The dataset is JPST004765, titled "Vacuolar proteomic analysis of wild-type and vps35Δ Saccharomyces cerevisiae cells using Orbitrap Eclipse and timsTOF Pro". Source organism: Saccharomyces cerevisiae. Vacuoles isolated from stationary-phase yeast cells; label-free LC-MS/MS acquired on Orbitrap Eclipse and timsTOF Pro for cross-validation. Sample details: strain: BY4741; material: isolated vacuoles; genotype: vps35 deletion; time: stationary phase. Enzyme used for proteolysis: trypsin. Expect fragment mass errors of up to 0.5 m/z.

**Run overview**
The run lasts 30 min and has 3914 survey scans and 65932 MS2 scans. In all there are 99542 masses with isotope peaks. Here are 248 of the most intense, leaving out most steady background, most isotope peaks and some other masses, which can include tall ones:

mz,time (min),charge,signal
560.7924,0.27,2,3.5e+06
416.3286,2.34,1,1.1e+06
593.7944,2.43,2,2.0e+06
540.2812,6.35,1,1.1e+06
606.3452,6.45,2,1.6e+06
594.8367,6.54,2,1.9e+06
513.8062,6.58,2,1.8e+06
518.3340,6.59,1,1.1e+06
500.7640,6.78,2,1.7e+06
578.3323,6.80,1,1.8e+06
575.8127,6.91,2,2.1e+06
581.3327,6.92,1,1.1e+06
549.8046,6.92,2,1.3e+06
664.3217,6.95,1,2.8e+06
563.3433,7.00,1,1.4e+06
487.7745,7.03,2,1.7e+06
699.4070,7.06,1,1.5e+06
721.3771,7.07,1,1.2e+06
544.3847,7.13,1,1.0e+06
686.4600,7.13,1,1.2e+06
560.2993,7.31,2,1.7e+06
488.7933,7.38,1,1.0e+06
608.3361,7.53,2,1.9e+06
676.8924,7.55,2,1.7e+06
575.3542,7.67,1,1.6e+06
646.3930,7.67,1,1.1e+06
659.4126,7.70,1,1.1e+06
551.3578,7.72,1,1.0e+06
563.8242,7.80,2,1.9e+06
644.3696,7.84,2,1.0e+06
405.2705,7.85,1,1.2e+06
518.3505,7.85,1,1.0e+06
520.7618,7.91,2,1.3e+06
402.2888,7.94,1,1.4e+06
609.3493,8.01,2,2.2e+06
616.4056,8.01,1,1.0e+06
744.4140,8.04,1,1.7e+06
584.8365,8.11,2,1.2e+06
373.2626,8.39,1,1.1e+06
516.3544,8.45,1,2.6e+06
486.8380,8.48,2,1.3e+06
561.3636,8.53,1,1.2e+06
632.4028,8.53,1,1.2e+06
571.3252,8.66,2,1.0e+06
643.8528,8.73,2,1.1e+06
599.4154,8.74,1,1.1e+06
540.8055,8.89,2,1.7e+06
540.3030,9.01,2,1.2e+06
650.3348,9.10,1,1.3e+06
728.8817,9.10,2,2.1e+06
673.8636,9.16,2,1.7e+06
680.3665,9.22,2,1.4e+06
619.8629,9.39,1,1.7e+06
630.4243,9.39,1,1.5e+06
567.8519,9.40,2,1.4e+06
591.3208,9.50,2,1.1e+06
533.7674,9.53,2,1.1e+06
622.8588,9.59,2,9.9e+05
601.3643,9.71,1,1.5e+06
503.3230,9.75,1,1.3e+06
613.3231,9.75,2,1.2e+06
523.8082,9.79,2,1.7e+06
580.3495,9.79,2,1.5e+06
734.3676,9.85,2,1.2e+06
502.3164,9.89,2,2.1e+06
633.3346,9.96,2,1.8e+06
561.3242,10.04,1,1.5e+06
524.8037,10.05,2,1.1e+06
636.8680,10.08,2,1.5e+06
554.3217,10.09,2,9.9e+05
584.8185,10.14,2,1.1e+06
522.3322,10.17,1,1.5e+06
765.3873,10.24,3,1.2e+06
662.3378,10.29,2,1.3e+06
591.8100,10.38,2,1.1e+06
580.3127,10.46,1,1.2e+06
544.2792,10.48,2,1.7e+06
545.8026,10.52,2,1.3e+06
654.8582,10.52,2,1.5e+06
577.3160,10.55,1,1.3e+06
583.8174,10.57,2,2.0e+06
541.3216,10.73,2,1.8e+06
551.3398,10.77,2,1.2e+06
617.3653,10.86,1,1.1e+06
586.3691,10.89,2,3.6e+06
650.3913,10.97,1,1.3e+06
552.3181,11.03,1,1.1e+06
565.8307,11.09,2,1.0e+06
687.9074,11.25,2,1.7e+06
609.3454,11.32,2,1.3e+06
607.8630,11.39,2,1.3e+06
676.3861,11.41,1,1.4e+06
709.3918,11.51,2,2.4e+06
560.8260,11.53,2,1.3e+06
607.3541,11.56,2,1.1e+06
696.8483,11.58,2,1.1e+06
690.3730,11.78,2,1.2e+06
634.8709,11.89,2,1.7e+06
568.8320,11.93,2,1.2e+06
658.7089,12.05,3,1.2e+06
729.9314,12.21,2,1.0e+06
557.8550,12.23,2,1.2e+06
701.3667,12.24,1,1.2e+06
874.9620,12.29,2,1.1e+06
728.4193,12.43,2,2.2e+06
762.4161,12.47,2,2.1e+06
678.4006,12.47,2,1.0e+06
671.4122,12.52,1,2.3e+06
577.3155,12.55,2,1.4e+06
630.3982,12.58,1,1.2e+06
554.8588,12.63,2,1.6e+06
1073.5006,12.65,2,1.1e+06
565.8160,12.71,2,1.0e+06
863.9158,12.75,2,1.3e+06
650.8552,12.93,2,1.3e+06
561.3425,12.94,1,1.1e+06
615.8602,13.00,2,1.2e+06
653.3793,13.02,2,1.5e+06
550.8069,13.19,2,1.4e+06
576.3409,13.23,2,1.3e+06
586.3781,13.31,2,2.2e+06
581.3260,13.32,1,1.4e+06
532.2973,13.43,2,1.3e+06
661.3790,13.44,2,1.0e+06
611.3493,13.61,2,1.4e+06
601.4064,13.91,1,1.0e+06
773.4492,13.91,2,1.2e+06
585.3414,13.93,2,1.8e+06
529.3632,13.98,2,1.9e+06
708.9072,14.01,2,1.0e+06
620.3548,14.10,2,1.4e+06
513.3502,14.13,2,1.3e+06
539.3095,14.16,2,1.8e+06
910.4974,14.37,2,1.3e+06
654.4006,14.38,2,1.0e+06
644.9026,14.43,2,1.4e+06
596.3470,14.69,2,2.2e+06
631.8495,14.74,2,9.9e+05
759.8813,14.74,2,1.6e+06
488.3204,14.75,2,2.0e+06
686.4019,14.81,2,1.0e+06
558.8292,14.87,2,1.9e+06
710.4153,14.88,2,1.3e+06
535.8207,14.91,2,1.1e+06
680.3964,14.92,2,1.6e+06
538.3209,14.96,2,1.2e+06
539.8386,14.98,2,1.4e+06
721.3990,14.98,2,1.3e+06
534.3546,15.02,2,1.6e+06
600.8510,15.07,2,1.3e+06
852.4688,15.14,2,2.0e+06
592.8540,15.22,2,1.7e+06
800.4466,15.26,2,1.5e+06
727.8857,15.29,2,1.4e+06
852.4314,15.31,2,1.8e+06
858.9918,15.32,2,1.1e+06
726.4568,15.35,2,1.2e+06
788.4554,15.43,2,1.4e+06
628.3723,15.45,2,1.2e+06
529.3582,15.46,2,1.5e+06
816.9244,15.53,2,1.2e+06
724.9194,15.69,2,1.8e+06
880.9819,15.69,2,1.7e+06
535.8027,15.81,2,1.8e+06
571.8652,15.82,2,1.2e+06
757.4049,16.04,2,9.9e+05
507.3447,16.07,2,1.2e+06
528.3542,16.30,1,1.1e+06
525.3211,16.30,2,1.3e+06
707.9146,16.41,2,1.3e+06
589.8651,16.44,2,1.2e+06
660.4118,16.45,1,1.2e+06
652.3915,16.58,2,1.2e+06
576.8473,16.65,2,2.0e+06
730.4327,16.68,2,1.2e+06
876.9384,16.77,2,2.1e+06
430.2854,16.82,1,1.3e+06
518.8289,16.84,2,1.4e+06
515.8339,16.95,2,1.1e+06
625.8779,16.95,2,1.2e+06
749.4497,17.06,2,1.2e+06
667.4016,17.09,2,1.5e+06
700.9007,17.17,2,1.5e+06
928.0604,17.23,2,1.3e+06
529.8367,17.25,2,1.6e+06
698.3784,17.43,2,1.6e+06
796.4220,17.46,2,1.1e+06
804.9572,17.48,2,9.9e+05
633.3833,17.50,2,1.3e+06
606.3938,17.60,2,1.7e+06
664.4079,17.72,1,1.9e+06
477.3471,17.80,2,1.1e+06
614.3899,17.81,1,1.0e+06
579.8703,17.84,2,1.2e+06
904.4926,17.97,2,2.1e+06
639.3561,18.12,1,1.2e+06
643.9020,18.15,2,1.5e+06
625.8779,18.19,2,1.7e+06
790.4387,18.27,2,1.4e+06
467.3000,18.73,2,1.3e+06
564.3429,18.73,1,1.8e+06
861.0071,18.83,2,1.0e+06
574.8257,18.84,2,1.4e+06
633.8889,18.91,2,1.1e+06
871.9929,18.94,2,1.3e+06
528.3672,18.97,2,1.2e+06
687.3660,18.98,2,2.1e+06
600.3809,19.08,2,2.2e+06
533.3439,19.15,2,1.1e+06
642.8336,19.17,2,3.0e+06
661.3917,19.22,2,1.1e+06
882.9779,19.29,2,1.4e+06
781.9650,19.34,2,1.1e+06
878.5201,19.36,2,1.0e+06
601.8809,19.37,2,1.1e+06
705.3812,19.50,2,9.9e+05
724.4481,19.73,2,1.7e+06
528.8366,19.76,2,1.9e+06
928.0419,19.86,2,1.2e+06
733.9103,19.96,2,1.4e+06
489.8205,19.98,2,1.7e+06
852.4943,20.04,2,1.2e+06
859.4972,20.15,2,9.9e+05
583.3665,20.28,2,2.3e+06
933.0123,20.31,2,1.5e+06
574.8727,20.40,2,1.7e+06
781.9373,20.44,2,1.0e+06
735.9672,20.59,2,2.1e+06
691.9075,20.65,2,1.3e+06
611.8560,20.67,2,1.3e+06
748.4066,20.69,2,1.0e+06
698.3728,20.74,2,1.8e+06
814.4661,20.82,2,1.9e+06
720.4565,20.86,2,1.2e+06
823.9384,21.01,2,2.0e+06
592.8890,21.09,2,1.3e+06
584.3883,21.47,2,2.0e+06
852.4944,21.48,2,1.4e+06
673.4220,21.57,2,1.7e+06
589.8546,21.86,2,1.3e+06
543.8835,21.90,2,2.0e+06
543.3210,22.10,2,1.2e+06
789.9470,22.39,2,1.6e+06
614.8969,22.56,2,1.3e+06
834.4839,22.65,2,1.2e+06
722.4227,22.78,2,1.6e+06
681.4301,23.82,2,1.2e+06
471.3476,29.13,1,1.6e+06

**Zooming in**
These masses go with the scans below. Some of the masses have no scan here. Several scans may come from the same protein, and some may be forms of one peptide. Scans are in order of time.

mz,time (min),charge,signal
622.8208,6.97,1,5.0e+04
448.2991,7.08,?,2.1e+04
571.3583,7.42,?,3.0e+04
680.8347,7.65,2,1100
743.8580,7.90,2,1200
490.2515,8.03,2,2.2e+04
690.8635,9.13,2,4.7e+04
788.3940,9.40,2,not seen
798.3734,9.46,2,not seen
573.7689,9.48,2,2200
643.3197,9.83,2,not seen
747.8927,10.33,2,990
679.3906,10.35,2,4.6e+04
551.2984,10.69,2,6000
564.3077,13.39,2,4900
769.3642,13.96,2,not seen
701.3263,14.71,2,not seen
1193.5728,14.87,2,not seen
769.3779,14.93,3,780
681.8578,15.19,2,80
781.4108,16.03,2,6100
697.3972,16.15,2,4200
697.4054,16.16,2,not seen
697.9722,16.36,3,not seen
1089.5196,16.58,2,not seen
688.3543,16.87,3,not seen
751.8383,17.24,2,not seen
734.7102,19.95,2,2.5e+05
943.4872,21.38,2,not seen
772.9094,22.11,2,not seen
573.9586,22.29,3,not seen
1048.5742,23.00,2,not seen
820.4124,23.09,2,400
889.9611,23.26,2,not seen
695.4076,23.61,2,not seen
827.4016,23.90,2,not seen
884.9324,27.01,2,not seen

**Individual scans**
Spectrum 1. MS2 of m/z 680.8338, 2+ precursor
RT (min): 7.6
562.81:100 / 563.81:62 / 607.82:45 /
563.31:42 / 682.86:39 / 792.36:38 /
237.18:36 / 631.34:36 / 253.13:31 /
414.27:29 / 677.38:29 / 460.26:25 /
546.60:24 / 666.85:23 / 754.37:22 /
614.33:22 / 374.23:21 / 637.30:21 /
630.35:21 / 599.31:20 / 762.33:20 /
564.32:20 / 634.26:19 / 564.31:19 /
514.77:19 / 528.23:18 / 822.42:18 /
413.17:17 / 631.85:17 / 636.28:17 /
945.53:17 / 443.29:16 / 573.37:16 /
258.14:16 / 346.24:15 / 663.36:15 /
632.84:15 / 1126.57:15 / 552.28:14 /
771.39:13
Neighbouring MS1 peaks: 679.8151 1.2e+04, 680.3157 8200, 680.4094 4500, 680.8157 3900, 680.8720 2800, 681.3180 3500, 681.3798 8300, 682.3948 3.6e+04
Annotated peaks:
| m/z | ion |
|---|---|
| 677.38 | y6 |
| 562.81 | y9^2 |
| 631.34 | y10^2 |
| 237.18 | b2 |
| 374.23 | b3 |
| 771.39 | b6 |
| 514.77 | b8^2 |
| 607.82 | b10^2 |
| 443.29 | y4-H2O |
| 573.37 | y5-NH3 |
| 822.42 | y7-H2O |
| 346.24 | a3 |
Top candidate: VHHFYSEQVSK, probability 99%

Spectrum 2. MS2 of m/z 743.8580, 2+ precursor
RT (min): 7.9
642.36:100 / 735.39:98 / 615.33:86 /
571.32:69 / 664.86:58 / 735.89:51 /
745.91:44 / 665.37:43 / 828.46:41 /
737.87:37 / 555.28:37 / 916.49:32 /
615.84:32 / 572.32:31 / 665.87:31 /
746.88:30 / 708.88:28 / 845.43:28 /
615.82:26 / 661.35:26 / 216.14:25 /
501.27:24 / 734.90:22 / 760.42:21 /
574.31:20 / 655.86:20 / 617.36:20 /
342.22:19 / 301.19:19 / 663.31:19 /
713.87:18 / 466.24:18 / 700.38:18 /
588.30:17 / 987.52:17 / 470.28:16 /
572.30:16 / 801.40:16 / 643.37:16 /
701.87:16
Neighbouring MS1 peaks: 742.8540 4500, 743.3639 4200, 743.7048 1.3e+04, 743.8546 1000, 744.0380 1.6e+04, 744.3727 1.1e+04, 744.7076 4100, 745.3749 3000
Annotated peaks:
| m/z | ion |
|---|---|
| 342.22 | y3 |
| 470.28 | y5 |
| 571.32 | y6 |
| 642.36 | y7 |
| 828.46 | y8 |
| 615.33 | y12^2 |
| 664.86 | y13^2 |
| 501.27 | b5 |
| 572.30 | b6 |
| 845.43 | b8 |
| 916.49 | b9 |
| 655.86 | y13-H2O^2 |
| 555.28 | b6-NH3 |
| 734.90 | precursor-H2O^2 |
| 643.37 | y7 isotope |
Top candidate: ASVNEASK[Carboxymethyl]ATGASVH, probability 75%

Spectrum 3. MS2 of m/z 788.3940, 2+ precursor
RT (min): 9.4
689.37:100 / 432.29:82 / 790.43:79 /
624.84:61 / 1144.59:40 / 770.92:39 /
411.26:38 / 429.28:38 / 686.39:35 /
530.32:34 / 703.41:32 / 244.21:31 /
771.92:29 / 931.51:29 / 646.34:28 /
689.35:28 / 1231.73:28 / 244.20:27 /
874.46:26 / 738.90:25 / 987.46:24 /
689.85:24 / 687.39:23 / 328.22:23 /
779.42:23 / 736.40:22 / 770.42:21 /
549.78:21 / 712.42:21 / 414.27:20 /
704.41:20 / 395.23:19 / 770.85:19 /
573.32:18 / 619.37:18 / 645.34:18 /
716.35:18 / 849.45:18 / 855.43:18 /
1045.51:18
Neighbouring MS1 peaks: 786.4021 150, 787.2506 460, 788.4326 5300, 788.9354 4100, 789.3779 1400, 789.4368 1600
Annotated peaks:
| m/z | ion |
|---|---|
| 244.21 | y2 |
| 432.29 | y4 |
| 703.41 | y6 |
| 931.51 | y8 |
| 624.84 | y11^2 |
| 689.37 | y12^2 |
| 738.90 | y13^2 |
| 328.22 | b3 |
| 429.28 | b4 |
| 530.32 | b5 |
| 645.34 | b6 |
| 1144.59 | b10 |
| 414.27 | y4-H2O |
| 686.39 | y6-NH3 |
| 411.26 | b4-H2O |
| 855.43 | b8-H2O |
| 779.42 | precursor-H2O^2 |
Top candidate: VVETTDLDRDTSPK, probability 99%

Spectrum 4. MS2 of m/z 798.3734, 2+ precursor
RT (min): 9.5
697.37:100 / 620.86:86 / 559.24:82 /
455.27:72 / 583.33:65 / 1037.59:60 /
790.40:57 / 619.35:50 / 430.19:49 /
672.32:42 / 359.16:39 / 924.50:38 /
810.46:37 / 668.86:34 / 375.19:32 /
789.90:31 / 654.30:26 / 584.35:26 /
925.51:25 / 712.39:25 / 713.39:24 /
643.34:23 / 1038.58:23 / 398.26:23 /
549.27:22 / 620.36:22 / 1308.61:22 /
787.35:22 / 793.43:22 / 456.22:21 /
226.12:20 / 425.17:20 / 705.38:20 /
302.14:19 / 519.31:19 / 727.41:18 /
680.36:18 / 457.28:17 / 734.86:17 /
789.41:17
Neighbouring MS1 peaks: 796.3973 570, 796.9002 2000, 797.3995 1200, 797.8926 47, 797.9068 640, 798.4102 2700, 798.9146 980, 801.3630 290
Annotated peaks:
| m/z | ion |
|---|---|
| 398.26 | y3 |
| 455.27 | y4 |
| 583.33 | y5 |
| 697.37 | y6 |
| 810.46 | y7 |
| 924.50 | y8 |
| 1037.59 | y9 |
| 519.31 | y9^2 |
| 619.35 | y11^2 |
| 712.39 | y13^2 |
| 359.16 | b4 |
| 430.19 | b5 |
| 559.24 | b6 |
| 672.32 | b7 |
| 680.36 | y6-NH3 |
| 793.43 | y7-NH3 |
| 226.12 | b3-H2O |
| 654.30 | b7-H2O |
| 789.41 | precursor-H2O^2 |
| 456.22 | y4 isotope |
| 584.35 | y5 isotope |
| 925.51 | y8 isotope |
| 1038.58 | y9 isotope |
Top candidate: GDADAELNINQGHNK, probability 99%

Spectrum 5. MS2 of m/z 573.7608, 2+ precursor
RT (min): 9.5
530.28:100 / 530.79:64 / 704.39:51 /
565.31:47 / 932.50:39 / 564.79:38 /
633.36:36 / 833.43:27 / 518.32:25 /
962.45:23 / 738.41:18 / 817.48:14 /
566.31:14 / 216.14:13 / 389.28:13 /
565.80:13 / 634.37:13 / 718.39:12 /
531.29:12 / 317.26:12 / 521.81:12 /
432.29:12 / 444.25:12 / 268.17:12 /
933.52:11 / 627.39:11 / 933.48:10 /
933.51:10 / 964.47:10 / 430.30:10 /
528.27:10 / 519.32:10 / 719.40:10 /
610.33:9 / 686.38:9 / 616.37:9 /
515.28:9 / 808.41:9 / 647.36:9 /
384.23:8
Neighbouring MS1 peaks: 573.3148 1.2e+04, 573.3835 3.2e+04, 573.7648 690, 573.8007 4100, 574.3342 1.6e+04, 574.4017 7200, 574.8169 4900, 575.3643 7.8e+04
Annotated peaks:
| m/z | ion |
|---|---|
| 389.28 | y3 |
| 518.32 | y4 |
| 647.36 | y5 |
| 718.39 | y6 |
| 833.43 | y7 |
| 962.45 | y8 |
| 530.28 | y9^2 |
| 564.79 | precursor-H2O^2 |
| 519.32 | y4 isotope |
Top candidate: SPEDAEEELK, probability 99%

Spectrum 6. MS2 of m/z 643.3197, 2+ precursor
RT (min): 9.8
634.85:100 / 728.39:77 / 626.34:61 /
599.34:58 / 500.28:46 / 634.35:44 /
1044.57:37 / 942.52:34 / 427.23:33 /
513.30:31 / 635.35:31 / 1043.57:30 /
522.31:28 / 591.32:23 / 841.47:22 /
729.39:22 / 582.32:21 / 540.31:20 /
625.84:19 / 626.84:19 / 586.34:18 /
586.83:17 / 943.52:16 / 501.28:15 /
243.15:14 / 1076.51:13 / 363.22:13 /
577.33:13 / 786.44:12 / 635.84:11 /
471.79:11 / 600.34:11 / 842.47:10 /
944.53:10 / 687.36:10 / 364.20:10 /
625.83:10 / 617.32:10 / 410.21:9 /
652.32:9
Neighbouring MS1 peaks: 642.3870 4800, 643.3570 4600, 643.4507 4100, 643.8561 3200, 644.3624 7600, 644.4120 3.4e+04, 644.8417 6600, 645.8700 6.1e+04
Annotated peaks:
| m/z | ion |
|---|---|
| 363.22 | y3 |
| 500.28 | y4 |
| 599.34 | y5 |
| 728.39 | y6 |
| 841.47 | y7 |
| 942.52 | y8 |
| 471.79 | y8^2 |
| 1043.57 | y9 |
| 522.31 | y9^2 |
| 586.34 | y10^2 |
| 243.15 | b2 |
| 687.36 | b6 |
| 786.44 | b7 |
| 582.32 | y5-NH3 |
| 577.33 | y10-H2O^2 |
| 427.23 | b4-H2O |
| 540.31 | b5-H2O |
| 634.35 | precursor-H2O^2 |
| 501.28 | y4 isotope |
| 600.34 | y5 isotope |
| 729.39 | y6 isotope |
| 842.47 | y7 isotope |
| 943.52 | y8 isotope |
Top candidate: NQTTIEVHGMR, probability 99%

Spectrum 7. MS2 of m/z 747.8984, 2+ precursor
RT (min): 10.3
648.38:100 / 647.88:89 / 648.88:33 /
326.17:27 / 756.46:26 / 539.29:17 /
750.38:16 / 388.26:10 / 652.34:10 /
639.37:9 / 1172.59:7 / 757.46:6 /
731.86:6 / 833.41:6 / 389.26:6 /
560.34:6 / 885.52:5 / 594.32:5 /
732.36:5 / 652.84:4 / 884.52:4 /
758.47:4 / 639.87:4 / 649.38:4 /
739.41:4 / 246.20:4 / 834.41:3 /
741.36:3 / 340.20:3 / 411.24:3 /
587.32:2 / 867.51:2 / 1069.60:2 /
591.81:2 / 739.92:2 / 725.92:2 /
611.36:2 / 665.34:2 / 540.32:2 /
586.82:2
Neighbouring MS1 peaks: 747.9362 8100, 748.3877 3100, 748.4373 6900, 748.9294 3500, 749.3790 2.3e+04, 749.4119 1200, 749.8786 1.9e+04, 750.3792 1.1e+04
Annotated peaks:
| m/z | ion |
|---|---|
| 388.26 | y4 |
| 560.34 | y6 |
| 756.46 | y8 |
| 884.52 | y9 |
| 1069.60 | y11 |
| 647.88 | y13^2 |
| 540.32 | b5 |
| 611.36 | b6 |
| 867.51 | y9-NH3 |
| 594.32 | b6-NH3 |
| 757.46 | y8 isotope |
Top candidate: SLPQNAQPVTAPGSK, probability 99%

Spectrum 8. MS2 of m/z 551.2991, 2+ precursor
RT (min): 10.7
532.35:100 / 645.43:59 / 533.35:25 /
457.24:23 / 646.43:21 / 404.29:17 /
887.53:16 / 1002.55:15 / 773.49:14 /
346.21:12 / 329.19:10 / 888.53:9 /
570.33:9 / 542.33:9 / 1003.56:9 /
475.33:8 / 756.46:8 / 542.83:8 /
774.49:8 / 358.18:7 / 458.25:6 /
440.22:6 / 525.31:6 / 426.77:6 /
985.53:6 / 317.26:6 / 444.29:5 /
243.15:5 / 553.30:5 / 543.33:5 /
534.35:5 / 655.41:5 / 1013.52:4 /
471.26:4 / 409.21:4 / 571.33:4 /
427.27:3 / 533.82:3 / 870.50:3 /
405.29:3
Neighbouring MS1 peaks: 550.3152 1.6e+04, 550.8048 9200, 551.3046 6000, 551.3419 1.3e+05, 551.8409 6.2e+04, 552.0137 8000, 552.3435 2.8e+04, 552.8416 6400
Annotated peaks:
| m/z | ion |
|---|---|
| 317.26 | y3 |
| 404.29 | y4 |
| 475.33 | y5 |
| 532.35 | y6 |
| 645.43 | y7 |
| 773.49 | y8 |
| 887.53 | y9 |
| 444.29 | y9^2 |
| 1002.55 | y10 |
| 329.19 | b3 |
| 457.24 | b4 |
| 570.33 | b5 |
| 756.46 | y8-NH3 |
| 985.53 | y10-NH3 |
| 440.22 | b4-NH3 |
| 553.30 | b5-NH3 |
| 405.29 | y4 isotope |
| 533.35 | y6 isotope |
| 571.33 | b5 isotope |
| 646.43 | y7 isotope |
| 774.49 | y8 isotope |
| 888.53 | y9 isotope |
| 1003.56 | y10 isotope |
Top candidate: VDNQIGASIGK, probability 99%

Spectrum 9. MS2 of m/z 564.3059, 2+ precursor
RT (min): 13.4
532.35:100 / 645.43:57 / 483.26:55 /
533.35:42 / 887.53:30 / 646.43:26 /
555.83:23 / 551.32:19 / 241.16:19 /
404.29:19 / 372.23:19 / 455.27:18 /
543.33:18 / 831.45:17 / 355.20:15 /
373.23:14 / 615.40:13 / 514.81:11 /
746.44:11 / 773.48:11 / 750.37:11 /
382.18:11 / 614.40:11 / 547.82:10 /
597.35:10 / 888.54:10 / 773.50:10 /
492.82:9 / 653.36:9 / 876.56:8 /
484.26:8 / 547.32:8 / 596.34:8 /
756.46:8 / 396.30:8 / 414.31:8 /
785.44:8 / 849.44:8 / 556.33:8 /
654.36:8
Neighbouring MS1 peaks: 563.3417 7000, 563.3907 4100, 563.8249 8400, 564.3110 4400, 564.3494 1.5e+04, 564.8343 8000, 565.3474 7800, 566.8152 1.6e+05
Compared with scan 8, this peptide measures about 26.01 Da heavier. Shared peaks include that scan's y4, y6, y7, y8 and y9. Moved by the same mass: that scan's b3 to 355.20, b4 to 483.26, b5 to 596.34.
Annotated peaks:
| m/z | ion |
|---|---|
| 404.29 | y4 |
| 532.35 | y6 |
| 645.43 | y7 |
| 773.48 | y8 |
| 887.53 | y9 |
| 241.16 | b2 |
| 355.20 | b3 |
| 483.26 | b4 |
| 596.34 | b5 |
| 653.36 | b6 |
| 756.46 | y8-NH3 |
| 455.27 | a4 |
| 484.26 | b4 isotope |
| 533.35 | y6 isotope |
| 646.43 | y7 isotope |
| 888.54 | y9 isotope |
Top candidate: [Delta:H(2)C(2)]-VDNQIGASIGK, probability 85%

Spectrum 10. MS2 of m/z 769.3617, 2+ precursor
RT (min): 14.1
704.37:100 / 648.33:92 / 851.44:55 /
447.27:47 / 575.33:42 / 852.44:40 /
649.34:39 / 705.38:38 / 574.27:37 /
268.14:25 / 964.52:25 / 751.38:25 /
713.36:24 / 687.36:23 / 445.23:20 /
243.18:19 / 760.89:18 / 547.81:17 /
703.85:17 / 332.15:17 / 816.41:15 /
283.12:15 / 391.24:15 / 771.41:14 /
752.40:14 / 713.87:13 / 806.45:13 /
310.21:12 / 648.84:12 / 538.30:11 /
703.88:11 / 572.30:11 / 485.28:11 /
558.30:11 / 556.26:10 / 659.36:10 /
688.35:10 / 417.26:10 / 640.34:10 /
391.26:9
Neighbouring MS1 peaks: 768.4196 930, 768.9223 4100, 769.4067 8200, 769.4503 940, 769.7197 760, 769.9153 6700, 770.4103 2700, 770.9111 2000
Annotated peaks:
| m/z | ion |
|---|---|
| 310.21 | y2 |
| 447.27 | y3 |
| 575.33 | y4 |
| 704.37 | y5 |
| 851.44 | y6 |
| 964.52 | y7 |
| 648.33 | y10^2 |
| 243.18 | b2 |
| 445.23 | b4 |
| 574.27 | b5 |
| 687.36 | b6 |
| 558.30 | y4-NH3 |
| 556.26 | b5-H2O |
| 816.41 | b7-H2O |
| 417.26 | a4 |
| 659.36 | a6 |
| 806.45 | a7 |
| 688.35 | b6 isotope |
| 705.38 | y5 isotope |
Top candidate: LESDELFEQHYK, probability 99%

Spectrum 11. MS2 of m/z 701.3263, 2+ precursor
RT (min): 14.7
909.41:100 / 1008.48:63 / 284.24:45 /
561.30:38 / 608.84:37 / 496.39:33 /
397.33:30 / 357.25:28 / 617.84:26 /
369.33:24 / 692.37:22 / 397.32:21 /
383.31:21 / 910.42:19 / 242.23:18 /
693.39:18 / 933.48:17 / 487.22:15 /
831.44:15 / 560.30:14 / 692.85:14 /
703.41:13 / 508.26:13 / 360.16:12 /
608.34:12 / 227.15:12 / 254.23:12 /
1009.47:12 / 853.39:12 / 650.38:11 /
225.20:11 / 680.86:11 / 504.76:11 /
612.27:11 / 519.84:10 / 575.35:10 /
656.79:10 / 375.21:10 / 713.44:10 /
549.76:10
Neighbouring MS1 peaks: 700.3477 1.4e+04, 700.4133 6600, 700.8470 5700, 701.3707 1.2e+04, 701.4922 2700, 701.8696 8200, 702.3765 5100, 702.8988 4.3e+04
Annotated peaks:
| m/z | ion |
|---|---|
| 508.26 | y4 |
| 242.23 | b2 |
| 357.25 | b3 |
| 375.21 | y3-H2O |
| 225.20 | b2-NH3 |
| 692.37 | precursor-H2O^2 |
Top candidate: KLDYTSWDMSR, probability 95%

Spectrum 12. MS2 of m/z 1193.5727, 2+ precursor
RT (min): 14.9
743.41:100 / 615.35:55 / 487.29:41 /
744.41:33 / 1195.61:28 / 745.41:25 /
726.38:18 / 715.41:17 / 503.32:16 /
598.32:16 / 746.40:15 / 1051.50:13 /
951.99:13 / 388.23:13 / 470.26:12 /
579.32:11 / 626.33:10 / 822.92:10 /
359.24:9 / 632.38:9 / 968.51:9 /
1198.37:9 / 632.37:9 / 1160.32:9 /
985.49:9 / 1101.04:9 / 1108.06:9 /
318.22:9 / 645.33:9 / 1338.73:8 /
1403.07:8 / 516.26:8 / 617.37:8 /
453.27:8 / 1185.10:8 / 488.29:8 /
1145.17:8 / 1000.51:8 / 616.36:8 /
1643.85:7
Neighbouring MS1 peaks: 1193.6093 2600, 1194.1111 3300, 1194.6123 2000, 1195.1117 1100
Annotated peaks:
| m/z | ion |
|---|---|
| 503.32 | y4 |
| 617.37 | y5 |
| 746.40 | y6 |
| 1643.85 | y14 |
| 388.23 | b4 |
| 487.29 | b5 |
| 615.35 | b6 |
| 743.41 | b7 |
| 968.51 | b9 |
| 470.26 | b5-NH3 |
| 598.32 | b6-NH3 |
| 726.38 | b7-NH3 |
| 715.41 | a7 |
| 488.29 | b5 isotope |
| 616.36 | b6 isotope |
| 744.41 | b7 isotope |
Top candidate: VSSNVQQPQQQLGDMENNLEK, probability 90%

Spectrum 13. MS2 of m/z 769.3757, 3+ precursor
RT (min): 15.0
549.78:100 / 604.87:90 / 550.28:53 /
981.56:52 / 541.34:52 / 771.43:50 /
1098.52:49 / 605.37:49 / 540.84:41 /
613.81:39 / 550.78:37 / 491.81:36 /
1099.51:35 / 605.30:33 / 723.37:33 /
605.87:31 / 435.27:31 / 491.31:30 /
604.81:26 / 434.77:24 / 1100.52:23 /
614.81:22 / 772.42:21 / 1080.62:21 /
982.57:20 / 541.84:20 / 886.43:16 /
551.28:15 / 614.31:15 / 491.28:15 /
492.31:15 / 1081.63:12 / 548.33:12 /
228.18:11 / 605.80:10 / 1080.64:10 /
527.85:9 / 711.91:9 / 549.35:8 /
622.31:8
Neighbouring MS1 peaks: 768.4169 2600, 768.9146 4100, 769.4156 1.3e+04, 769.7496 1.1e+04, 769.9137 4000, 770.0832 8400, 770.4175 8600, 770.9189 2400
Annotated peaks:
| m/z | ion |
|---|---|
| 491.31 | y4 |
| 622.31 | y5 |
| 723.37 | y6 |
| 886.43 | y7 |
| 1098.52 | y9 |
| 549.78 | y9^2 |
| 613.81 | y10^2 |
| 771.43 | b7 |
| 434.77 | b8^2 |
| 981.56 | b9 |
| 540.84 | b10^2 |
| 604.87 | b11^2 |
| 1080.62 | b10 or b19^2 |
| 772.42 | b7 isotope |
| 982.57 | b9 isotope |
| 1099.51 | y9 isotope |
Top candidate: KPESISEPLVQPDYTMESQK, probability 90%

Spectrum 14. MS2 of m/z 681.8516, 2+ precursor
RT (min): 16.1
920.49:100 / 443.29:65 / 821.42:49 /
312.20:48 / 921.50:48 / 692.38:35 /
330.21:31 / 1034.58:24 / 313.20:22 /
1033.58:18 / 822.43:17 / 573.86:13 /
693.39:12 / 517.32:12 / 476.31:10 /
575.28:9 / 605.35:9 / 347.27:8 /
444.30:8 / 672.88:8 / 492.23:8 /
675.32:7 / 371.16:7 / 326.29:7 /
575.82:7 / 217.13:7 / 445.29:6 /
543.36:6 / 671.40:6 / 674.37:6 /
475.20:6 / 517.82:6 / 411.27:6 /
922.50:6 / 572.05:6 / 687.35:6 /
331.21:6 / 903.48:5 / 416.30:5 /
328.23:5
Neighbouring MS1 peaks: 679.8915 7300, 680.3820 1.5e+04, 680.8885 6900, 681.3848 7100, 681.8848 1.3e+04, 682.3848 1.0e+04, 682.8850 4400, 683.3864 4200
Annotated peaks:
| m/z | ion |
|---|---|
| 347.27 | y3 |
| 476.31 | y4 |
| 605.35 | y5 |
| 692.38 | y6 |
| 821.42 | y7 |
| 411.27 | y7^2 |
| 920.49 | y8 |
| 1033.58 | y9 |
| 517.32 | y9^2 |
| 573.86 | y10^2 |
| 330.21 | b3 |
| 443.29 | b4 |
| 671.40 | b6 |
| 674.37 | y6-H2O |
| 675.32 | y6-NH3 |
| 903.48 | y8-NH3 |
| 312.20 | b3-H2O |
| 672.88 | precursor-H2O^2 |
| 444.30 | b4 isotope |
| 693.39 | y6 isotope |
| 822.43 | y7 isotope |
| 921.50 | y8 isotope |
Top candidate: DTLIVESEELSK, probability 99%

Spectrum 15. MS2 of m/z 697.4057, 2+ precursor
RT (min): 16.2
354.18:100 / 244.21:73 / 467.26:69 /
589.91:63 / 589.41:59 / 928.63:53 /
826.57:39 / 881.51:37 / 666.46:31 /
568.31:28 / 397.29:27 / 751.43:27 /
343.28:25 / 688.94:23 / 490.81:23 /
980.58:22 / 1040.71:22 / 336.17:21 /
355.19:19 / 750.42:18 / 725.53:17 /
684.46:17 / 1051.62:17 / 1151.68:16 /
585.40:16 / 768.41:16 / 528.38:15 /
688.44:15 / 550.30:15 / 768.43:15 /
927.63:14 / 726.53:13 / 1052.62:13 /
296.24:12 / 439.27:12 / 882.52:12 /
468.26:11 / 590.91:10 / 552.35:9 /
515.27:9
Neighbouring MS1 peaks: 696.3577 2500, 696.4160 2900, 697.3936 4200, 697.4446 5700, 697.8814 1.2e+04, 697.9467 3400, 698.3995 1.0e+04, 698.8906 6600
Annotated peaks:
| m/z | ion |
|---|---|
| 244.21 | y2 |
| 343.28 | y3 |
| 725.53 | y7 |
| 826.57 | y8 |
| 927.63 | y9 |
| 1040.71 | y10 |
| 589.41 | y11^2 |
| 354.18 | b3 |
| 467.26 | b4 |
| 568.31 | b5 |
| 768.41 | b7 |
| 881.51 | b8 |
| 980.58 | b9 |
| 490.81 | b9^2 |
| 1051.62 | b10 |
| 397.29 | y4-NH3 |
| 336.17 | b3-H2O |
| 550.30 | b5-H2O |
| 750.42 | b7-H2O |
| 439.27 | a4 |
| 688.44 | precursor-H2O^2 |
| 355.19 | b3 isotope |
| 468.26 | b4 isotope |
| 882.52 | b8 isotope |
| 1052.62 | b10 isotope |
Top candidate: SEHLTTVLVAVPK, probability 99%

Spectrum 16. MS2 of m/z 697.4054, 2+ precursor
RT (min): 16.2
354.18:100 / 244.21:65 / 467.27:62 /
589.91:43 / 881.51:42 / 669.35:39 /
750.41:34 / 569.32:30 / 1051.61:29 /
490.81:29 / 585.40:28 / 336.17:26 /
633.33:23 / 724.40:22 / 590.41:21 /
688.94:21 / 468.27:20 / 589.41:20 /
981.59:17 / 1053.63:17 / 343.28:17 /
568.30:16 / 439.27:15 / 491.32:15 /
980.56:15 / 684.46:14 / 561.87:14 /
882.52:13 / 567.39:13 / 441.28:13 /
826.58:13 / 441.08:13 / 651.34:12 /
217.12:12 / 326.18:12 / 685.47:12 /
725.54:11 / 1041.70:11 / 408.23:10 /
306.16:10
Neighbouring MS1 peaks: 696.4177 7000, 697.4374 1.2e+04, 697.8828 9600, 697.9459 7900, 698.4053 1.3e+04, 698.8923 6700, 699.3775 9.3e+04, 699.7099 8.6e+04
The same precursor as scan 15 and at about the same time. Shared peaks include scan 15's b9, b9^2, b10, y2, y3, y7, y8 and y11^2.
Annotated peaks:
| m/z | ion |
|---|---|
| 244.21 | y2 |
| 343.28 | y3 |
| 725.54 | y7 |
| 826.58 | y8 |
| 589.41 | y11^2 |
| 217.12 | b2 |
| 354.18 | b3 |
| 467.27 | b4 |
| 568.30 | b5 |
| 669.35 | b6 |
| 881.51 | b8 |
| 441.28 | b8^2 |
| 980.56 | b9 |
| 490.81 | b9^2 |
| 1051.61 | b10 |
| 336.17 | b3-H2O |
| 651.34 | b6-H2O |
| 750.41 | b7-H2O |
| 326.18 | a3 |
| 439.27 | a4 |
| 468.27 | b4 isotope |
| 882.52 | b8 isotope |
Top candidate: SEHLTTVLVAVPK, probability 99%

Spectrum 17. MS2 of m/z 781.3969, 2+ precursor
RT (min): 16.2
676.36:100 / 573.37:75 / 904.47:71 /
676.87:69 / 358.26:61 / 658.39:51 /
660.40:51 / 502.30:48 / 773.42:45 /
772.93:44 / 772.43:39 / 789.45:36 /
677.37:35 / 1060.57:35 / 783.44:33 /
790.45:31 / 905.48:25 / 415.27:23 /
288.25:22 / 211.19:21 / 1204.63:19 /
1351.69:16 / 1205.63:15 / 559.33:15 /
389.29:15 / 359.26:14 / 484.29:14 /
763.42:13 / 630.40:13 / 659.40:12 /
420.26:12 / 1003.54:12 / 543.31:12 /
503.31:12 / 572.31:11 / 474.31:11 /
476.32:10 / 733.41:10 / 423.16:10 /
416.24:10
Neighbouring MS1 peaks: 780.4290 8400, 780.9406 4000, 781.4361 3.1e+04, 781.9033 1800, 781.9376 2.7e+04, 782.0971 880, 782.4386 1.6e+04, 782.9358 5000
Annotated peaks:
| m/z | ion |
|---|---|
| 288.25 | y2 |
| 389.29 | y3 |
| 476.32 | y4 |
| 573.37 | y5 |
| 660.40 | y6 |
| 789.45 | y7 |
| 904.47 | y8 |
| 1003.54 | y9 |
| 1060.57 | y10 |
| 1204.63 | y12 |
| 1351.69 | y13 |
| 676.36 | y13^2 |
| 211.19 | b2 |
| 358.26 | b3 |
| 415.27 | b4 |
| 502.30 | b5 |
| 559.33 | b6 |
| 658.39 | b7 |
| 773.42 | b8 |
| 484.29 | b5-H2O |
| 474.31 | a5 |
| 630.40 | a7 |
| 772.43 | precursor-H2O^2 |
| 359.26 | b3 isotope |
| 503.31 | b5 isotope |
| 659.40 | b7 isotope |
| 905.48 | y8 isotope |
| 1205.63 | y12 isotope |
Top candidate: PIFGSGVDESPSTLR, probability 99%

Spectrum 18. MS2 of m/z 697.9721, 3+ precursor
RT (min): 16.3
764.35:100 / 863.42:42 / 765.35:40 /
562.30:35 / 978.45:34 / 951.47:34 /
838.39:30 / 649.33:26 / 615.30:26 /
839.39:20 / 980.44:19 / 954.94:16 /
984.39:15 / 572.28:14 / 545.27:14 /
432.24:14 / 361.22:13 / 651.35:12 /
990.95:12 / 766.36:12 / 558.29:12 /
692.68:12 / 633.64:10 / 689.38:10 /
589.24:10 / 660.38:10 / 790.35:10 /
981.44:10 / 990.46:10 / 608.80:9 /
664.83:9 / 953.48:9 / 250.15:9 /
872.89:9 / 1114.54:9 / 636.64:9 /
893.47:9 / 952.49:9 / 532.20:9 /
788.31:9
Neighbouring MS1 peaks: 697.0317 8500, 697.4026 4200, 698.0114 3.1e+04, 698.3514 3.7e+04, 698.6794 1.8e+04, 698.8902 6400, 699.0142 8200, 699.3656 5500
Annotated peaks: -
Top candidate: no peptide assigned

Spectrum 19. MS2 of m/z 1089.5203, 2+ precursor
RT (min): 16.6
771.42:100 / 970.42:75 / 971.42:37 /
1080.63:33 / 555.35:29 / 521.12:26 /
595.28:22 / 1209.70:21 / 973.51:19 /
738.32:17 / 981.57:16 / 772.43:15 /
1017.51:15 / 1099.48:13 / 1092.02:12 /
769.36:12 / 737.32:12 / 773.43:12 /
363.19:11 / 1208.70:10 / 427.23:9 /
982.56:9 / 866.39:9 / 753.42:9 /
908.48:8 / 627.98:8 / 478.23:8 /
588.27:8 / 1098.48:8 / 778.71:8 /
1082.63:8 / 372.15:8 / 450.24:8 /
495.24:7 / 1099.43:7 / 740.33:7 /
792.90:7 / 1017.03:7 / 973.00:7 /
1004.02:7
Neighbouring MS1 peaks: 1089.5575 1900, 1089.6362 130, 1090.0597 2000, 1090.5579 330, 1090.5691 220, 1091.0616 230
Compared with scan 13, the neutral mass is about 128.08 Da lighter. Shared peaks include scan 13's b7 and b9. Shifted by that mass: that scan's y4 to 363.19 (y3 here), y6 to 595.28 (y5 here), y9 to 970.42 (y8 here).
Annotated peaks:
| m/z | ion |
|---|---|
| 363.19 | y3 |
| 595.28 | y5 |
| 970.42 | y8 |
| 1098.48 | y9 |
| 555.35 | b5 |
| 771.42 | b7 |
| 981.57 | b9 |
| 1208.70 | b11 |
| 908.48 | b16^2 |
| 973.00 | b17^2 |
| 740.33 | y6-H2O |
| 753.42 | b7-H2O |
| 772.43 | b7 isotope |
| 971.42 | y8 isotope |
| 982.56 | b9 isotope |
Top candidate: KPESISEPLVQPDYTMESQ, probability 90%

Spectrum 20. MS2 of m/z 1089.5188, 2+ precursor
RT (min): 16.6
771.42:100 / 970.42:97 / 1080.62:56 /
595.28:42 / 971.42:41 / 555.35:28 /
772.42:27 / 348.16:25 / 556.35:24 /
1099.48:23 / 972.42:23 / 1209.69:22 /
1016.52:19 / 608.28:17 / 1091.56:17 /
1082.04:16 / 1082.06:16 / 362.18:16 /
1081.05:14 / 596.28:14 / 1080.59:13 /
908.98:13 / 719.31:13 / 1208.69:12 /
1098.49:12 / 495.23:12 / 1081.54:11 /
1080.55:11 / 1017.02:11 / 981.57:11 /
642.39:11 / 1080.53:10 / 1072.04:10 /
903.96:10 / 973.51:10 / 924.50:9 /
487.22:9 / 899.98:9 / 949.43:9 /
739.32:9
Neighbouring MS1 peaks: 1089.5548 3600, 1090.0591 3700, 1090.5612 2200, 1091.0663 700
The same precursor as scan 19 and at about the same time. The peaks in common include scan 19's b5, b7, b9, b11, y5, y8 and y9.
Annotated peaks:
| m/z | ion |
|---|---|
| 595.28 | y5 |
| 970.42 | y8 |
| 1098.49 | y9 |
| 555.35 | b5 |
| 642.39 | b6 |
| 771.42 | b7 |
| 981.57 | b9 |
| 1208.69 | b11 |
| 596.28 | y5 isotope |
| 772.42 | b7 isotope |
| 971.42 | y8 isotope |
Top candidate: KPESISEPLVQPDYTMESQ, probability 90%

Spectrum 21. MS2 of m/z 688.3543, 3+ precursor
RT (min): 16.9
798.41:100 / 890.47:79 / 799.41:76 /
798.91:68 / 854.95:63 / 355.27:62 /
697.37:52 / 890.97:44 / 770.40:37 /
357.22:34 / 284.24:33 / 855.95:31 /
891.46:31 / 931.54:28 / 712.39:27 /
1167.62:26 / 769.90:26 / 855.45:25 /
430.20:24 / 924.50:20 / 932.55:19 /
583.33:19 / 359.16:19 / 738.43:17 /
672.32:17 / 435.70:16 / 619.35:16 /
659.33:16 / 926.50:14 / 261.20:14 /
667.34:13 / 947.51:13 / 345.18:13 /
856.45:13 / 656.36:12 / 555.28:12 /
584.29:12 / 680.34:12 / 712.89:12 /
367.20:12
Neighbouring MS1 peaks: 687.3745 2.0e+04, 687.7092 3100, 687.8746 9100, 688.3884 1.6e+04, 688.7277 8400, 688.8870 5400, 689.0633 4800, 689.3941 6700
Against scan 4, this peptide measures about 467.31 Da heavier. The peaks in common include scan 4's y5, y6, y8, y11^2 and y13^2.
Annotated peaks:
| m/z | ion |
|---|---|
| 261.20 | y2 |
| 583.33 | y5 |
| 697.37 | y6 |
| 924.50 | y8 |
| 619.35 | y11^2 |
| 712.39 | y13^2 |
| 769.90 | y14^2 |
| 798.41 | y15^2 |
| 854.95 | y16^2 |
| 890.47 | y17^2 |
| 284.24 | b3 |
| 355.27 | b4 |
| 680.34 | y6-NH3 |
Top candidate: AVIALGDADAELNINQGHNK, probability 99%

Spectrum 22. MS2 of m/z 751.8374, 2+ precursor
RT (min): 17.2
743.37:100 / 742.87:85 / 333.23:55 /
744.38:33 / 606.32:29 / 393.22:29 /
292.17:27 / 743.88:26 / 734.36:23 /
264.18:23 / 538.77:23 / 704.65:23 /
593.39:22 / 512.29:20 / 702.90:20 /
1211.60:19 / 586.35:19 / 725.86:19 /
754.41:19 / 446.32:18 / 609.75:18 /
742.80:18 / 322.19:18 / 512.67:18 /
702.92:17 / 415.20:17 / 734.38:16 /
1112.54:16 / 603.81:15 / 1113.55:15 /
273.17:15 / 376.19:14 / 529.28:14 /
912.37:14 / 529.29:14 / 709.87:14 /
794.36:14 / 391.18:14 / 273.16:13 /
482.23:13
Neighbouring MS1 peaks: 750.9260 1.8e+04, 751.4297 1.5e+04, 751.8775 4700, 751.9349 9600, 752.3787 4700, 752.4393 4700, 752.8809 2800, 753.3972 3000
Annotated peaks:
| m/z | ion |
|---|---|
| 333.23 | y2 |
| 446.32 | y3 |
| 593.39 | y4 |
| 1211.60 | y10 |
| 606.32 | y10^2 |
| 292.17 | b2 |
| 393.22 | b3 |
| 376.19 | b3-NH3 |
| 264.18 | a2 |
| 742.87 | precursor-H2O^2 |
Top candidate: QYTGNGEC[Carbamidomethyl]FLWK, probability 90%

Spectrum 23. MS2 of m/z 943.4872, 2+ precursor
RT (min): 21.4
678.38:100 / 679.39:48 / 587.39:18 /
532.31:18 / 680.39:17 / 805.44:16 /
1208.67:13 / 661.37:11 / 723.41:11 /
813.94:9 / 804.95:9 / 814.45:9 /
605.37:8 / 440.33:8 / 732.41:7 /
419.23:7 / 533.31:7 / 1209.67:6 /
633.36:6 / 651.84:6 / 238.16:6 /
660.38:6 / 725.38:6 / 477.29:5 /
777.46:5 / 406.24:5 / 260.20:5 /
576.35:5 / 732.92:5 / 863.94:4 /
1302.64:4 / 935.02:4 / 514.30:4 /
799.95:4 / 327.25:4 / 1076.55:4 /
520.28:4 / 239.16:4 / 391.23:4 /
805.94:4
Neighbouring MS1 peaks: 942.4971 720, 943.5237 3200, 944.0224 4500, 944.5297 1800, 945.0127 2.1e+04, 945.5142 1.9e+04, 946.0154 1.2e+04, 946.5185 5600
Annotated peaks:
| m/z | ion |
|---|---|
| 260.20 | y2 |
| 678.38 | y6 |
| 777.46 | y7 |
| 514.30 | y9^2 |
| 520.28 | b4 |
| 633.36 | b5 |
| 1208.67 | b10 |
| 813.94 | b14^2 |
| 660.38 | y6-H2O |
| 661.37 | y6-NH3 |
| 723.41 | b13-H2O^2 |
| 804.95 | b14-H2O^2 |
| 605.37 | a5 |
| 679.39 | y6 isotope |
| 1209.67 | b10 isotope |
Top candidate: EYLNLPEHIVPGTYIQ, probability 99%

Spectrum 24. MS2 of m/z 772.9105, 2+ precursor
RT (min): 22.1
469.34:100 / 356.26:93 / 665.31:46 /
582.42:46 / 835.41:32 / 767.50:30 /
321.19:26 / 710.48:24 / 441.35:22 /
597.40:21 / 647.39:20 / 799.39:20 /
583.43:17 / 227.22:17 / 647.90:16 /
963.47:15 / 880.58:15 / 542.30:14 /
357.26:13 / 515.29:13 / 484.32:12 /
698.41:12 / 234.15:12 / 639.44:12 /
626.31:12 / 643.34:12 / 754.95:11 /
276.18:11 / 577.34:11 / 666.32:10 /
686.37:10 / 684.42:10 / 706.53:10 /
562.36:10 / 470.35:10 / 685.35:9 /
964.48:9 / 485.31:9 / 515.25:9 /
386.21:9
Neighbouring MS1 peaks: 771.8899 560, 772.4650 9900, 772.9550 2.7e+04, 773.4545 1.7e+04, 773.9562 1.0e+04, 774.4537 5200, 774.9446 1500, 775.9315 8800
Annotated peaks:
| m/z | ion |
|---|---|
| 234.15 | y2 |
| 321.19 | y3 |
| 665.31 | y6 |
| 835.41 | y8 |
| 963.47 | y9 |
| 227.22 | b2 |
| 356.26 | b3 |
| 469.34 | b4 |
| 582.42 | b5 |
| 710.48 | b6 |
| 767.50 | b7 |
| 880.58 | b8 |
| 441.35 | a4 |
| 357.26 | b3 isotope |
| 470.35 | b4 isotope |
| 583.43 | b5 isotope |
| 666.32 | y6 isotope |
| 964.48 | y9 isotope |
Top candidate: IIEILQGLNETSTN, probability 99%

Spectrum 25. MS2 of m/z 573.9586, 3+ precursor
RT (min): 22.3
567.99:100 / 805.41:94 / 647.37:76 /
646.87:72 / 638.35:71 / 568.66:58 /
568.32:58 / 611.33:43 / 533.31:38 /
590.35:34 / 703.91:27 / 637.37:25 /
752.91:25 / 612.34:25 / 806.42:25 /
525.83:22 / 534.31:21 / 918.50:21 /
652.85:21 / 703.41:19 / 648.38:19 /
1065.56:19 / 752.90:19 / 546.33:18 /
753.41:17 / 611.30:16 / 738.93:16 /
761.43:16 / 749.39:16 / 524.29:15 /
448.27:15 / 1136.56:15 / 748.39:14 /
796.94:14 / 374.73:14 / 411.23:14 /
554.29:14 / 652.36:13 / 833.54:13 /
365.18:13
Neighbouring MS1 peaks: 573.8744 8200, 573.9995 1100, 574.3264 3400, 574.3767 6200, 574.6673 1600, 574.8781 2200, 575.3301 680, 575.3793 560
Annotated peaks:
| m/z | ion |
|---|---|
| 448.27 | y3 |
| 611.33 | y4 |
| 748.39 | y5 |
| 374.73 | y5^2 |
| 805.41 | y6 |
| 918.50 | y7 |
| 1065.56 | y8 |
| 533.31 | y8^2 |
| 646.87 | y10^2 |
| 703.41 | y11^2 |
| 738.93 | y12^2 |
| 411.23 | b4-NH3 |
| 546.33 | b10-H2O^2 |
| 524.29 | b5-H2O or y8-H2O^2 |
| 567.99 | precursor-H2O^3 |
| 806.42 | y6 isotope |
Top candidate: QDAINLFLGHYSWR, probability 99%

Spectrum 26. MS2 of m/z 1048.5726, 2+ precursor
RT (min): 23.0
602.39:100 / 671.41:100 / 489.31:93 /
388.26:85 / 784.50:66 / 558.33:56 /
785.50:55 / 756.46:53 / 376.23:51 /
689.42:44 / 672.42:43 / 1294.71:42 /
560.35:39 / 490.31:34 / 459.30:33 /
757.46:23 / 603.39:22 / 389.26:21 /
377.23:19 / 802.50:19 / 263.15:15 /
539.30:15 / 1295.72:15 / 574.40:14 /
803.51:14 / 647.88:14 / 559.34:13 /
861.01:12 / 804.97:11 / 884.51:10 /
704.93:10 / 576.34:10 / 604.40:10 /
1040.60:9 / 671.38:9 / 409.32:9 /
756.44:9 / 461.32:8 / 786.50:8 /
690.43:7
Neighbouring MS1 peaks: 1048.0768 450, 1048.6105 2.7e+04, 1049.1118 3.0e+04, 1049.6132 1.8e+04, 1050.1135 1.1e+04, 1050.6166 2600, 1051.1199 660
Against scan 7, this peptide measures about 601.35 Da heavier. Shared peaks include that scan's y4, y6, y8, y9 and y13^2.
Annotated peaks:
| m/z | ion |
|---|---|
| 388.26 | y4 |
| 459.30 | y5 |
| 560.35 | y6 |
| 756.46 | y8 |
| 884.51 | y9 |
| 1294.71 | y13 |
| 647.88 | y13^2 |
| 861.01 | y17^2 |
| 263.15 | b2 |
| 376.23 | b3 |
| 489.31 | b4 |
| 602.39 | b5 |
| 689.42 | b6 |
| 802.50 | b7 |
| 671.41 | b6-H2O |
| 784.50 | b7-H2O |
| 461.32 | a4 |
| 574.40 | a5 |
| 389.26 | y4 isotope |
| 490.31 | b4 isotope |
| 603.39 | b5 isotope |
| 672.42 | b6-H2O isotope |
| 690.43 | b6 isotope |
| 757.46 | y8 isotope |
| 1295.72 | y13 isotope |
Top candidate: DFILISLPQNAQPVTAPGSK, probability 99%

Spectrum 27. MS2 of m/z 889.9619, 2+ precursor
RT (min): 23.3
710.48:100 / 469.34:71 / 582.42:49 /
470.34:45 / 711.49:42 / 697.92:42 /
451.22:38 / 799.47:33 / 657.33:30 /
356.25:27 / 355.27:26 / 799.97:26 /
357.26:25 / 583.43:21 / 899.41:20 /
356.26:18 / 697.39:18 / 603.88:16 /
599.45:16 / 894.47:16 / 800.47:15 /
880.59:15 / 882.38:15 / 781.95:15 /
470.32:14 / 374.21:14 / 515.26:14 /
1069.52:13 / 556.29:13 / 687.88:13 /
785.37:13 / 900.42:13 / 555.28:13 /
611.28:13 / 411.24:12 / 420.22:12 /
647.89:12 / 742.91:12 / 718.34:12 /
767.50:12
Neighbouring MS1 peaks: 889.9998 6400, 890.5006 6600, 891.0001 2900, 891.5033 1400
Against scan 24, this peptide measures about 234.10 Da heavier. The peaks in common include that scan's b3, b4, b5, b6, b7 and b8. Shifted by that mass: scan 24's y3 to 555.28 (y5 here), y6 to 899.41 (y8 here), y8 to 1069.52 (y10 here).
Annotated peaks:
| m/z | ion |
|---|---|
| 555.28 | y5 |
| 785.37 | y7 |
| 899.41 | y8 |
| 1069.52 | y10 |
| 356.25 | b3 |
| 469.34 | b4 |
| 582.42 | b5 |
| 710.48 | b6 |
| 767.50 | b7 |
| 880.59 | b8 |
| 882.38 | y8-NH3 |
| 451.22 | y4-NH3 or b4-H2O |
| 470.32 | b4 isotope |
| 583.43 | b5 isotope |
| 711.49 | b6 isotope |
| 900.42 | y8 isotope |
Top candidate: IIEILQGLNETSTNAY, probability 99%

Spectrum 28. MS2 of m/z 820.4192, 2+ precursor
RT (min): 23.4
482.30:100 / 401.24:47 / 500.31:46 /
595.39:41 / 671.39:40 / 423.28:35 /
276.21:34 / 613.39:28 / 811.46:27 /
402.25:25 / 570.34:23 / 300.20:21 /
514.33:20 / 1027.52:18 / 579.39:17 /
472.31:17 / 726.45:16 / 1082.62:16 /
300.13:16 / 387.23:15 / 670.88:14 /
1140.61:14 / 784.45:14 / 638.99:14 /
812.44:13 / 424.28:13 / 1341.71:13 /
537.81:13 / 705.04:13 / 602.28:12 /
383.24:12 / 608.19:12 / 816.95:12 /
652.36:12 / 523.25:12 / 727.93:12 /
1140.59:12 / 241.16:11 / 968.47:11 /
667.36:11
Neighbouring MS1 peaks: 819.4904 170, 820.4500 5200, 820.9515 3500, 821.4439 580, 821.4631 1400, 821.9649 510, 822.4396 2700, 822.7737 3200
Annotated peaks:
| m/z | ion |
|---|---|
| 276.21 | y2 |
| 423.28 | y3 |
| 570.34 | y4 |
| 1027.52 | y8 |
| 514.33 | y8^2 |
| 1140.61 | y9 |
| 670.88 | y11^2 |
| 300.20 | b3 |
| 401.24 | b4 |
| 500.31 | b5 |
| 613.39 | b6 |
| 652.36 | y5-NH3 |
| 383.24 | b4-H2O |
| 482.30 | b5-H2O |
| 595.39 | b6-H2O |
| 472.31 | a5 |
| 811.46 | precursor-H2O^2 |
| 424.28 | y3 isotope |
Top candidate: GELTVLEDNVFFTR, probability 98%

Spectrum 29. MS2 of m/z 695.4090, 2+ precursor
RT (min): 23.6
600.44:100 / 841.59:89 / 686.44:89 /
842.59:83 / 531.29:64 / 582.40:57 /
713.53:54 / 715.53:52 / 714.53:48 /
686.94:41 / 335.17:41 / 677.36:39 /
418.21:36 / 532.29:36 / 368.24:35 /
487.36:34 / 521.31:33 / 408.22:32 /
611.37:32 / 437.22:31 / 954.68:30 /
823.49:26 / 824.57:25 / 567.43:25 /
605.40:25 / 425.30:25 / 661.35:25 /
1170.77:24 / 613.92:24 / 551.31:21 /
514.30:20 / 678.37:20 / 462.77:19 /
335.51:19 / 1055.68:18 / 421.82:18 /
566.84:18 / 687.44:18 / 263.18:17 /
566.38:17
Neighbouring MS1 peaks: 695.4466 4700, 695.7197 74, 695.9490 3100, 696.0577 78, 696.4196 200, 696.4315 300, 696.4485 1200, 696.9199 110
Annotated peaks:
| m/z | ion |
|---|---|
| 487.36 | y4 |
| 600.44 | y5 |
| 713.53 | y6 |
| 841.59 | y7 |
| 954.68 | y8 |
| 1055.68 | y9 |
| 613.92 | y12^2 |
| 335.17 | b4 |
| 677.36 | b7 |
| 582.40 | y5-H2O |
| 418.21 | b5-H2O |
| 531.29 | b6-H2O |
| 408.22 | a5 |
| 686.44 | precursor-H2O^2 |
| 678.37 | b7 isotope |
Top candidate: YGGGTIQILNLIK, probability 99%

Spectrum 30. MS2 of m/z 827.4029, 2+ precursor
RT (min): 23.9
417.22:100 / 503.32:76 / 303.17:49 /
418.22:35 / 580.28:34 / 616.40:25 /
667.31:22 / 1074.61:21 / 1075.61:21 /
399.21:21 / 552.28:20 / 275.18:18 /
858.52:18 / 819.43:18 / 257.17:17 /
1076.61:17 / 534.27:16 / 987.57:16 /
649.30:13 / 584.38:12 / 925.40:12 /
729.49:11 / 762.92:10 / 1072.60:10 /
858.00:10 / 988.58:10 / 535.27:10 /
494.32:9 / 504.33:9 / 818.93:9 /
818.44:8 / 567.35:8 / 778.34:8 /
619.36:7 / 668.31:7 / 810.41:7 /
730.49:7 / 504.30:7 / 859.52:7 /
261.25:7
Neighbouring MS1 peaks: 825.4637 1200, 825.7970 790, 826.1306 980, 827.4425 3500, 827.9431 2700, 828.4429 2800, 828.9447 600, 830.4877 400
Annotated peaks:
| m/z | ion |
|---|---|
| 503.32 | y4 |
| 616.40 | y5 |
| 729.49 | y6 |
| 858.52 | y7 |
| 987.57 | y8 |
| 494.32 | y8^2 |
| 1074.61 | y9 |
| 619.36 | y10^2 |
| 303.17 | b2 |
| 417.22 | b3 |
| 580.28 | b4 |
| 667.31 | b5 |
| 925.40 | b7 |
| 399.21 | b3-H2O |
| 649.30 | b5-H2O |
| 778.34 | b6-H2O |
| 275.18 | a2 |
| 552.28 | a4 |
| 818.44 | precursor-H2O^2 |
| 418.22 | b3 isotope |
| 504.30 | y4 isotope |
| 668.31 | b5 isotope |
| 730.49 | y6 isotope |
| 859.52 | y7 isotope |
| 988.58 | y8 isotope |
Top candidate: [Delta:H(2)C(2)]-EFNYSEELIDQLK, probability 85%

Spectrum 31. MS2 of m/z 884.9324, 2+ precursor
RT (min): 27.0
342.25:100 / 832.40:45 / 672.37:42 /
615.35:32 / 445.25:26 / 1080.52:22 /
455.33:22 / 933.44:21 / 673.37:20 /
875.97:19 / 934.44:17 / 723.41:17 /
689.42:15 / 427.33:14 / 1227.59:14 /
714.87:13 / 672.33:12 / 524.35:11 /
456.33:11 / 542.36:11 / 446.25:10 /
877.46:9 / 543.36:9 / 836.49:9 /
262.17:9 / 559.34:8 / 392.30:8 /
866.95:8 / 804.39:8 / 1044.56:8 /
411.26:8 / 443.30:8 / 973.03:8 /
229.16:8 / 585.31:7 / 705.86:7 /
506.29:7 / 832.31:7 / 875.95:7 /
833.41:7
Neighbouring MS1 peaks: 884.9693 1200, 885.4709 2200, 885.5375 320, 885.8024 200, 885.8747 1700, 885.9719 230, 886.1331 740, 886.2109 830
Annotated peaks:
| m/z | ion |
|---|---|
| 615.35 | y5 |
| 672.37 | y6 |
| 832.40 | y7 |
| 933.44 | y8 |
| 1080.52 | y9 |
| 1227.59 | y10 |
| 229.16 | b2 |
| 342.25 | b3 |
| 455.33 | b4 |
| 542.36 | b5 |
| 689.42 | b6 |
| 836.49 | b7 |
| 524.35 | b5-H2O |
| 427.33 | a4 |
| 875.97 | precursor-H2O^2 |
| 673.37 | y6 isotope |
| 833.41 | y7 isotope |
Top candidate: LDLISFFTC[Carbamidomethyl]GPDEVR, probability 99%

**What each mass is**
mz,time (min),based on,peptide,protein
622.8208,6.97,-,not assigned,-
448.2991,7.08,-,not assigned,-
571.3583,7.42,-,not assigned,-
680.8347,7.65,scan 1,VHHFYSEQVSK,UME1
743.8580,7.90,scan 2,ASVNEASK[Carboxymethyl]ATGASVH (uncertain),"YOP1, if the peptide is right"
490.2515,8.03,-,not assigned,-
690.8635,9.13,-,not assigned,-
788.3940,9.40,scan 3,VVETTDLDRDTSPK,FIG4
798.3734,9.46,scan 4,GDADAELNINQGHNK,UME1
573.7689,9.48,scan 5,SPEDAEEELK,OLA1
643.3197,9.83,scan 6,NQTTIEVHGMR,PFA3
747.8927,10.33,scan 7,SLPQNAQPVTAPGSK,VMA5
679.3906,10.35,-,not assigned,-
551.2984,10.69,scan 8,VDNQIGASIGK,VMA5
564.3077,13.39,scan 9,[Delta:H(2)C(2)]-VDNQIGASIGK,VMA5
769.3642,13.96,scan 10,LESDELFEQHYK,PAB1
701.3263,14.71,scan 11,KLDYTSWDMSR,FIG4
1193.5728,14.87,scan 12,VSSNVQQPQQQLGDMENNLEK,RTT102
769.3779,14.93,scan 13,KPESISEPLVQPDYTMESQK,UME1
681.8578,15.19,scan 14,DTLIVESEELSK,VMA5
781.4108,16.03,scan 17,PIFGSGVDESPSTLR,UME1
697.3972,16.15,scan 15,SEHLTTVLVAVPK,VMA5
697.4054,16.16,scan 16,SEHLTTVLVAVPK,VMA5
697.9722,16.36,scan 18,not assigned,-
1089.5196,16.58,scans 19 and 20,KPESISEPLVQPDYTMESQ,UME1
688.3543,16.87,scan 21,AVIALGDADAELNINQGHNK,UME1
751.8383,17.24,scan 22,QYTGNGEC[Carbamidomethyl]FLWK,OXR1
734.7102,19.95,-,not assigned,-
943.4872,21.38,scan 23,EYLNLPEHIVPGTYIQ,RPS10A (or a close relative)
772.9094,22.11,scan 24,IIEILQGLNETSTN,VMA5
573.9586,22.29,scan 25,QDAINLFLGHYSWR,FIG4
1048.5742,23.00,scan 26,DFILISLPQNAQPVTAPGSK,VMA5
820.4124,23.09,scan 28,GELTVLEDNVFFTR,FIG4
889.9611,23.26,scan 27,IIEILQGLNETSTNAY,VMA5
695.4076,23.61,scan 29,YGGGTIQILNLIK,FIG4
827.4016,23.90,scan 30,[Delta:H(2)C(2)]-EFNYSEELIDQLK,VMA5
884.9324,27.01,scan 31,LDLISFFTC[Carbamidomethyl]GPDEVR,OLA1

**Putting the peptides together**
- Scans 1, 4, 13, 17, 19, 20 and 21: 6 peptides of Transcriptional regulatory protein UME1 (UME1, Q03010). These scans cover residues 36-50, 94-113, 310-329 and 336-346 of its 460 residues.
- Scans 3, 11, 25, 28 and 29: 5 peptides of Polyphosphoinositide phosphatase (FIG4, P42837). These scans cover residues 66-79, 367-379, 410-420, 569-582 and 725-738 of its 879 residues.
- Scans 5 and 31: 2 peptides of Obg-like ATPase 1 (OLA1, P38219). These scans cover residues 277-286 and 305-319 of its 394 residues.
- Scans 7, 8, 9, 14, 15, 16, 24, 26, 27 and 30: 8 peptides of V-type proton ATPase subunit C (VMA5, P31412). These scans cover residues 10-29, 59-97, 188-200 and 259-271 of its 392 residues.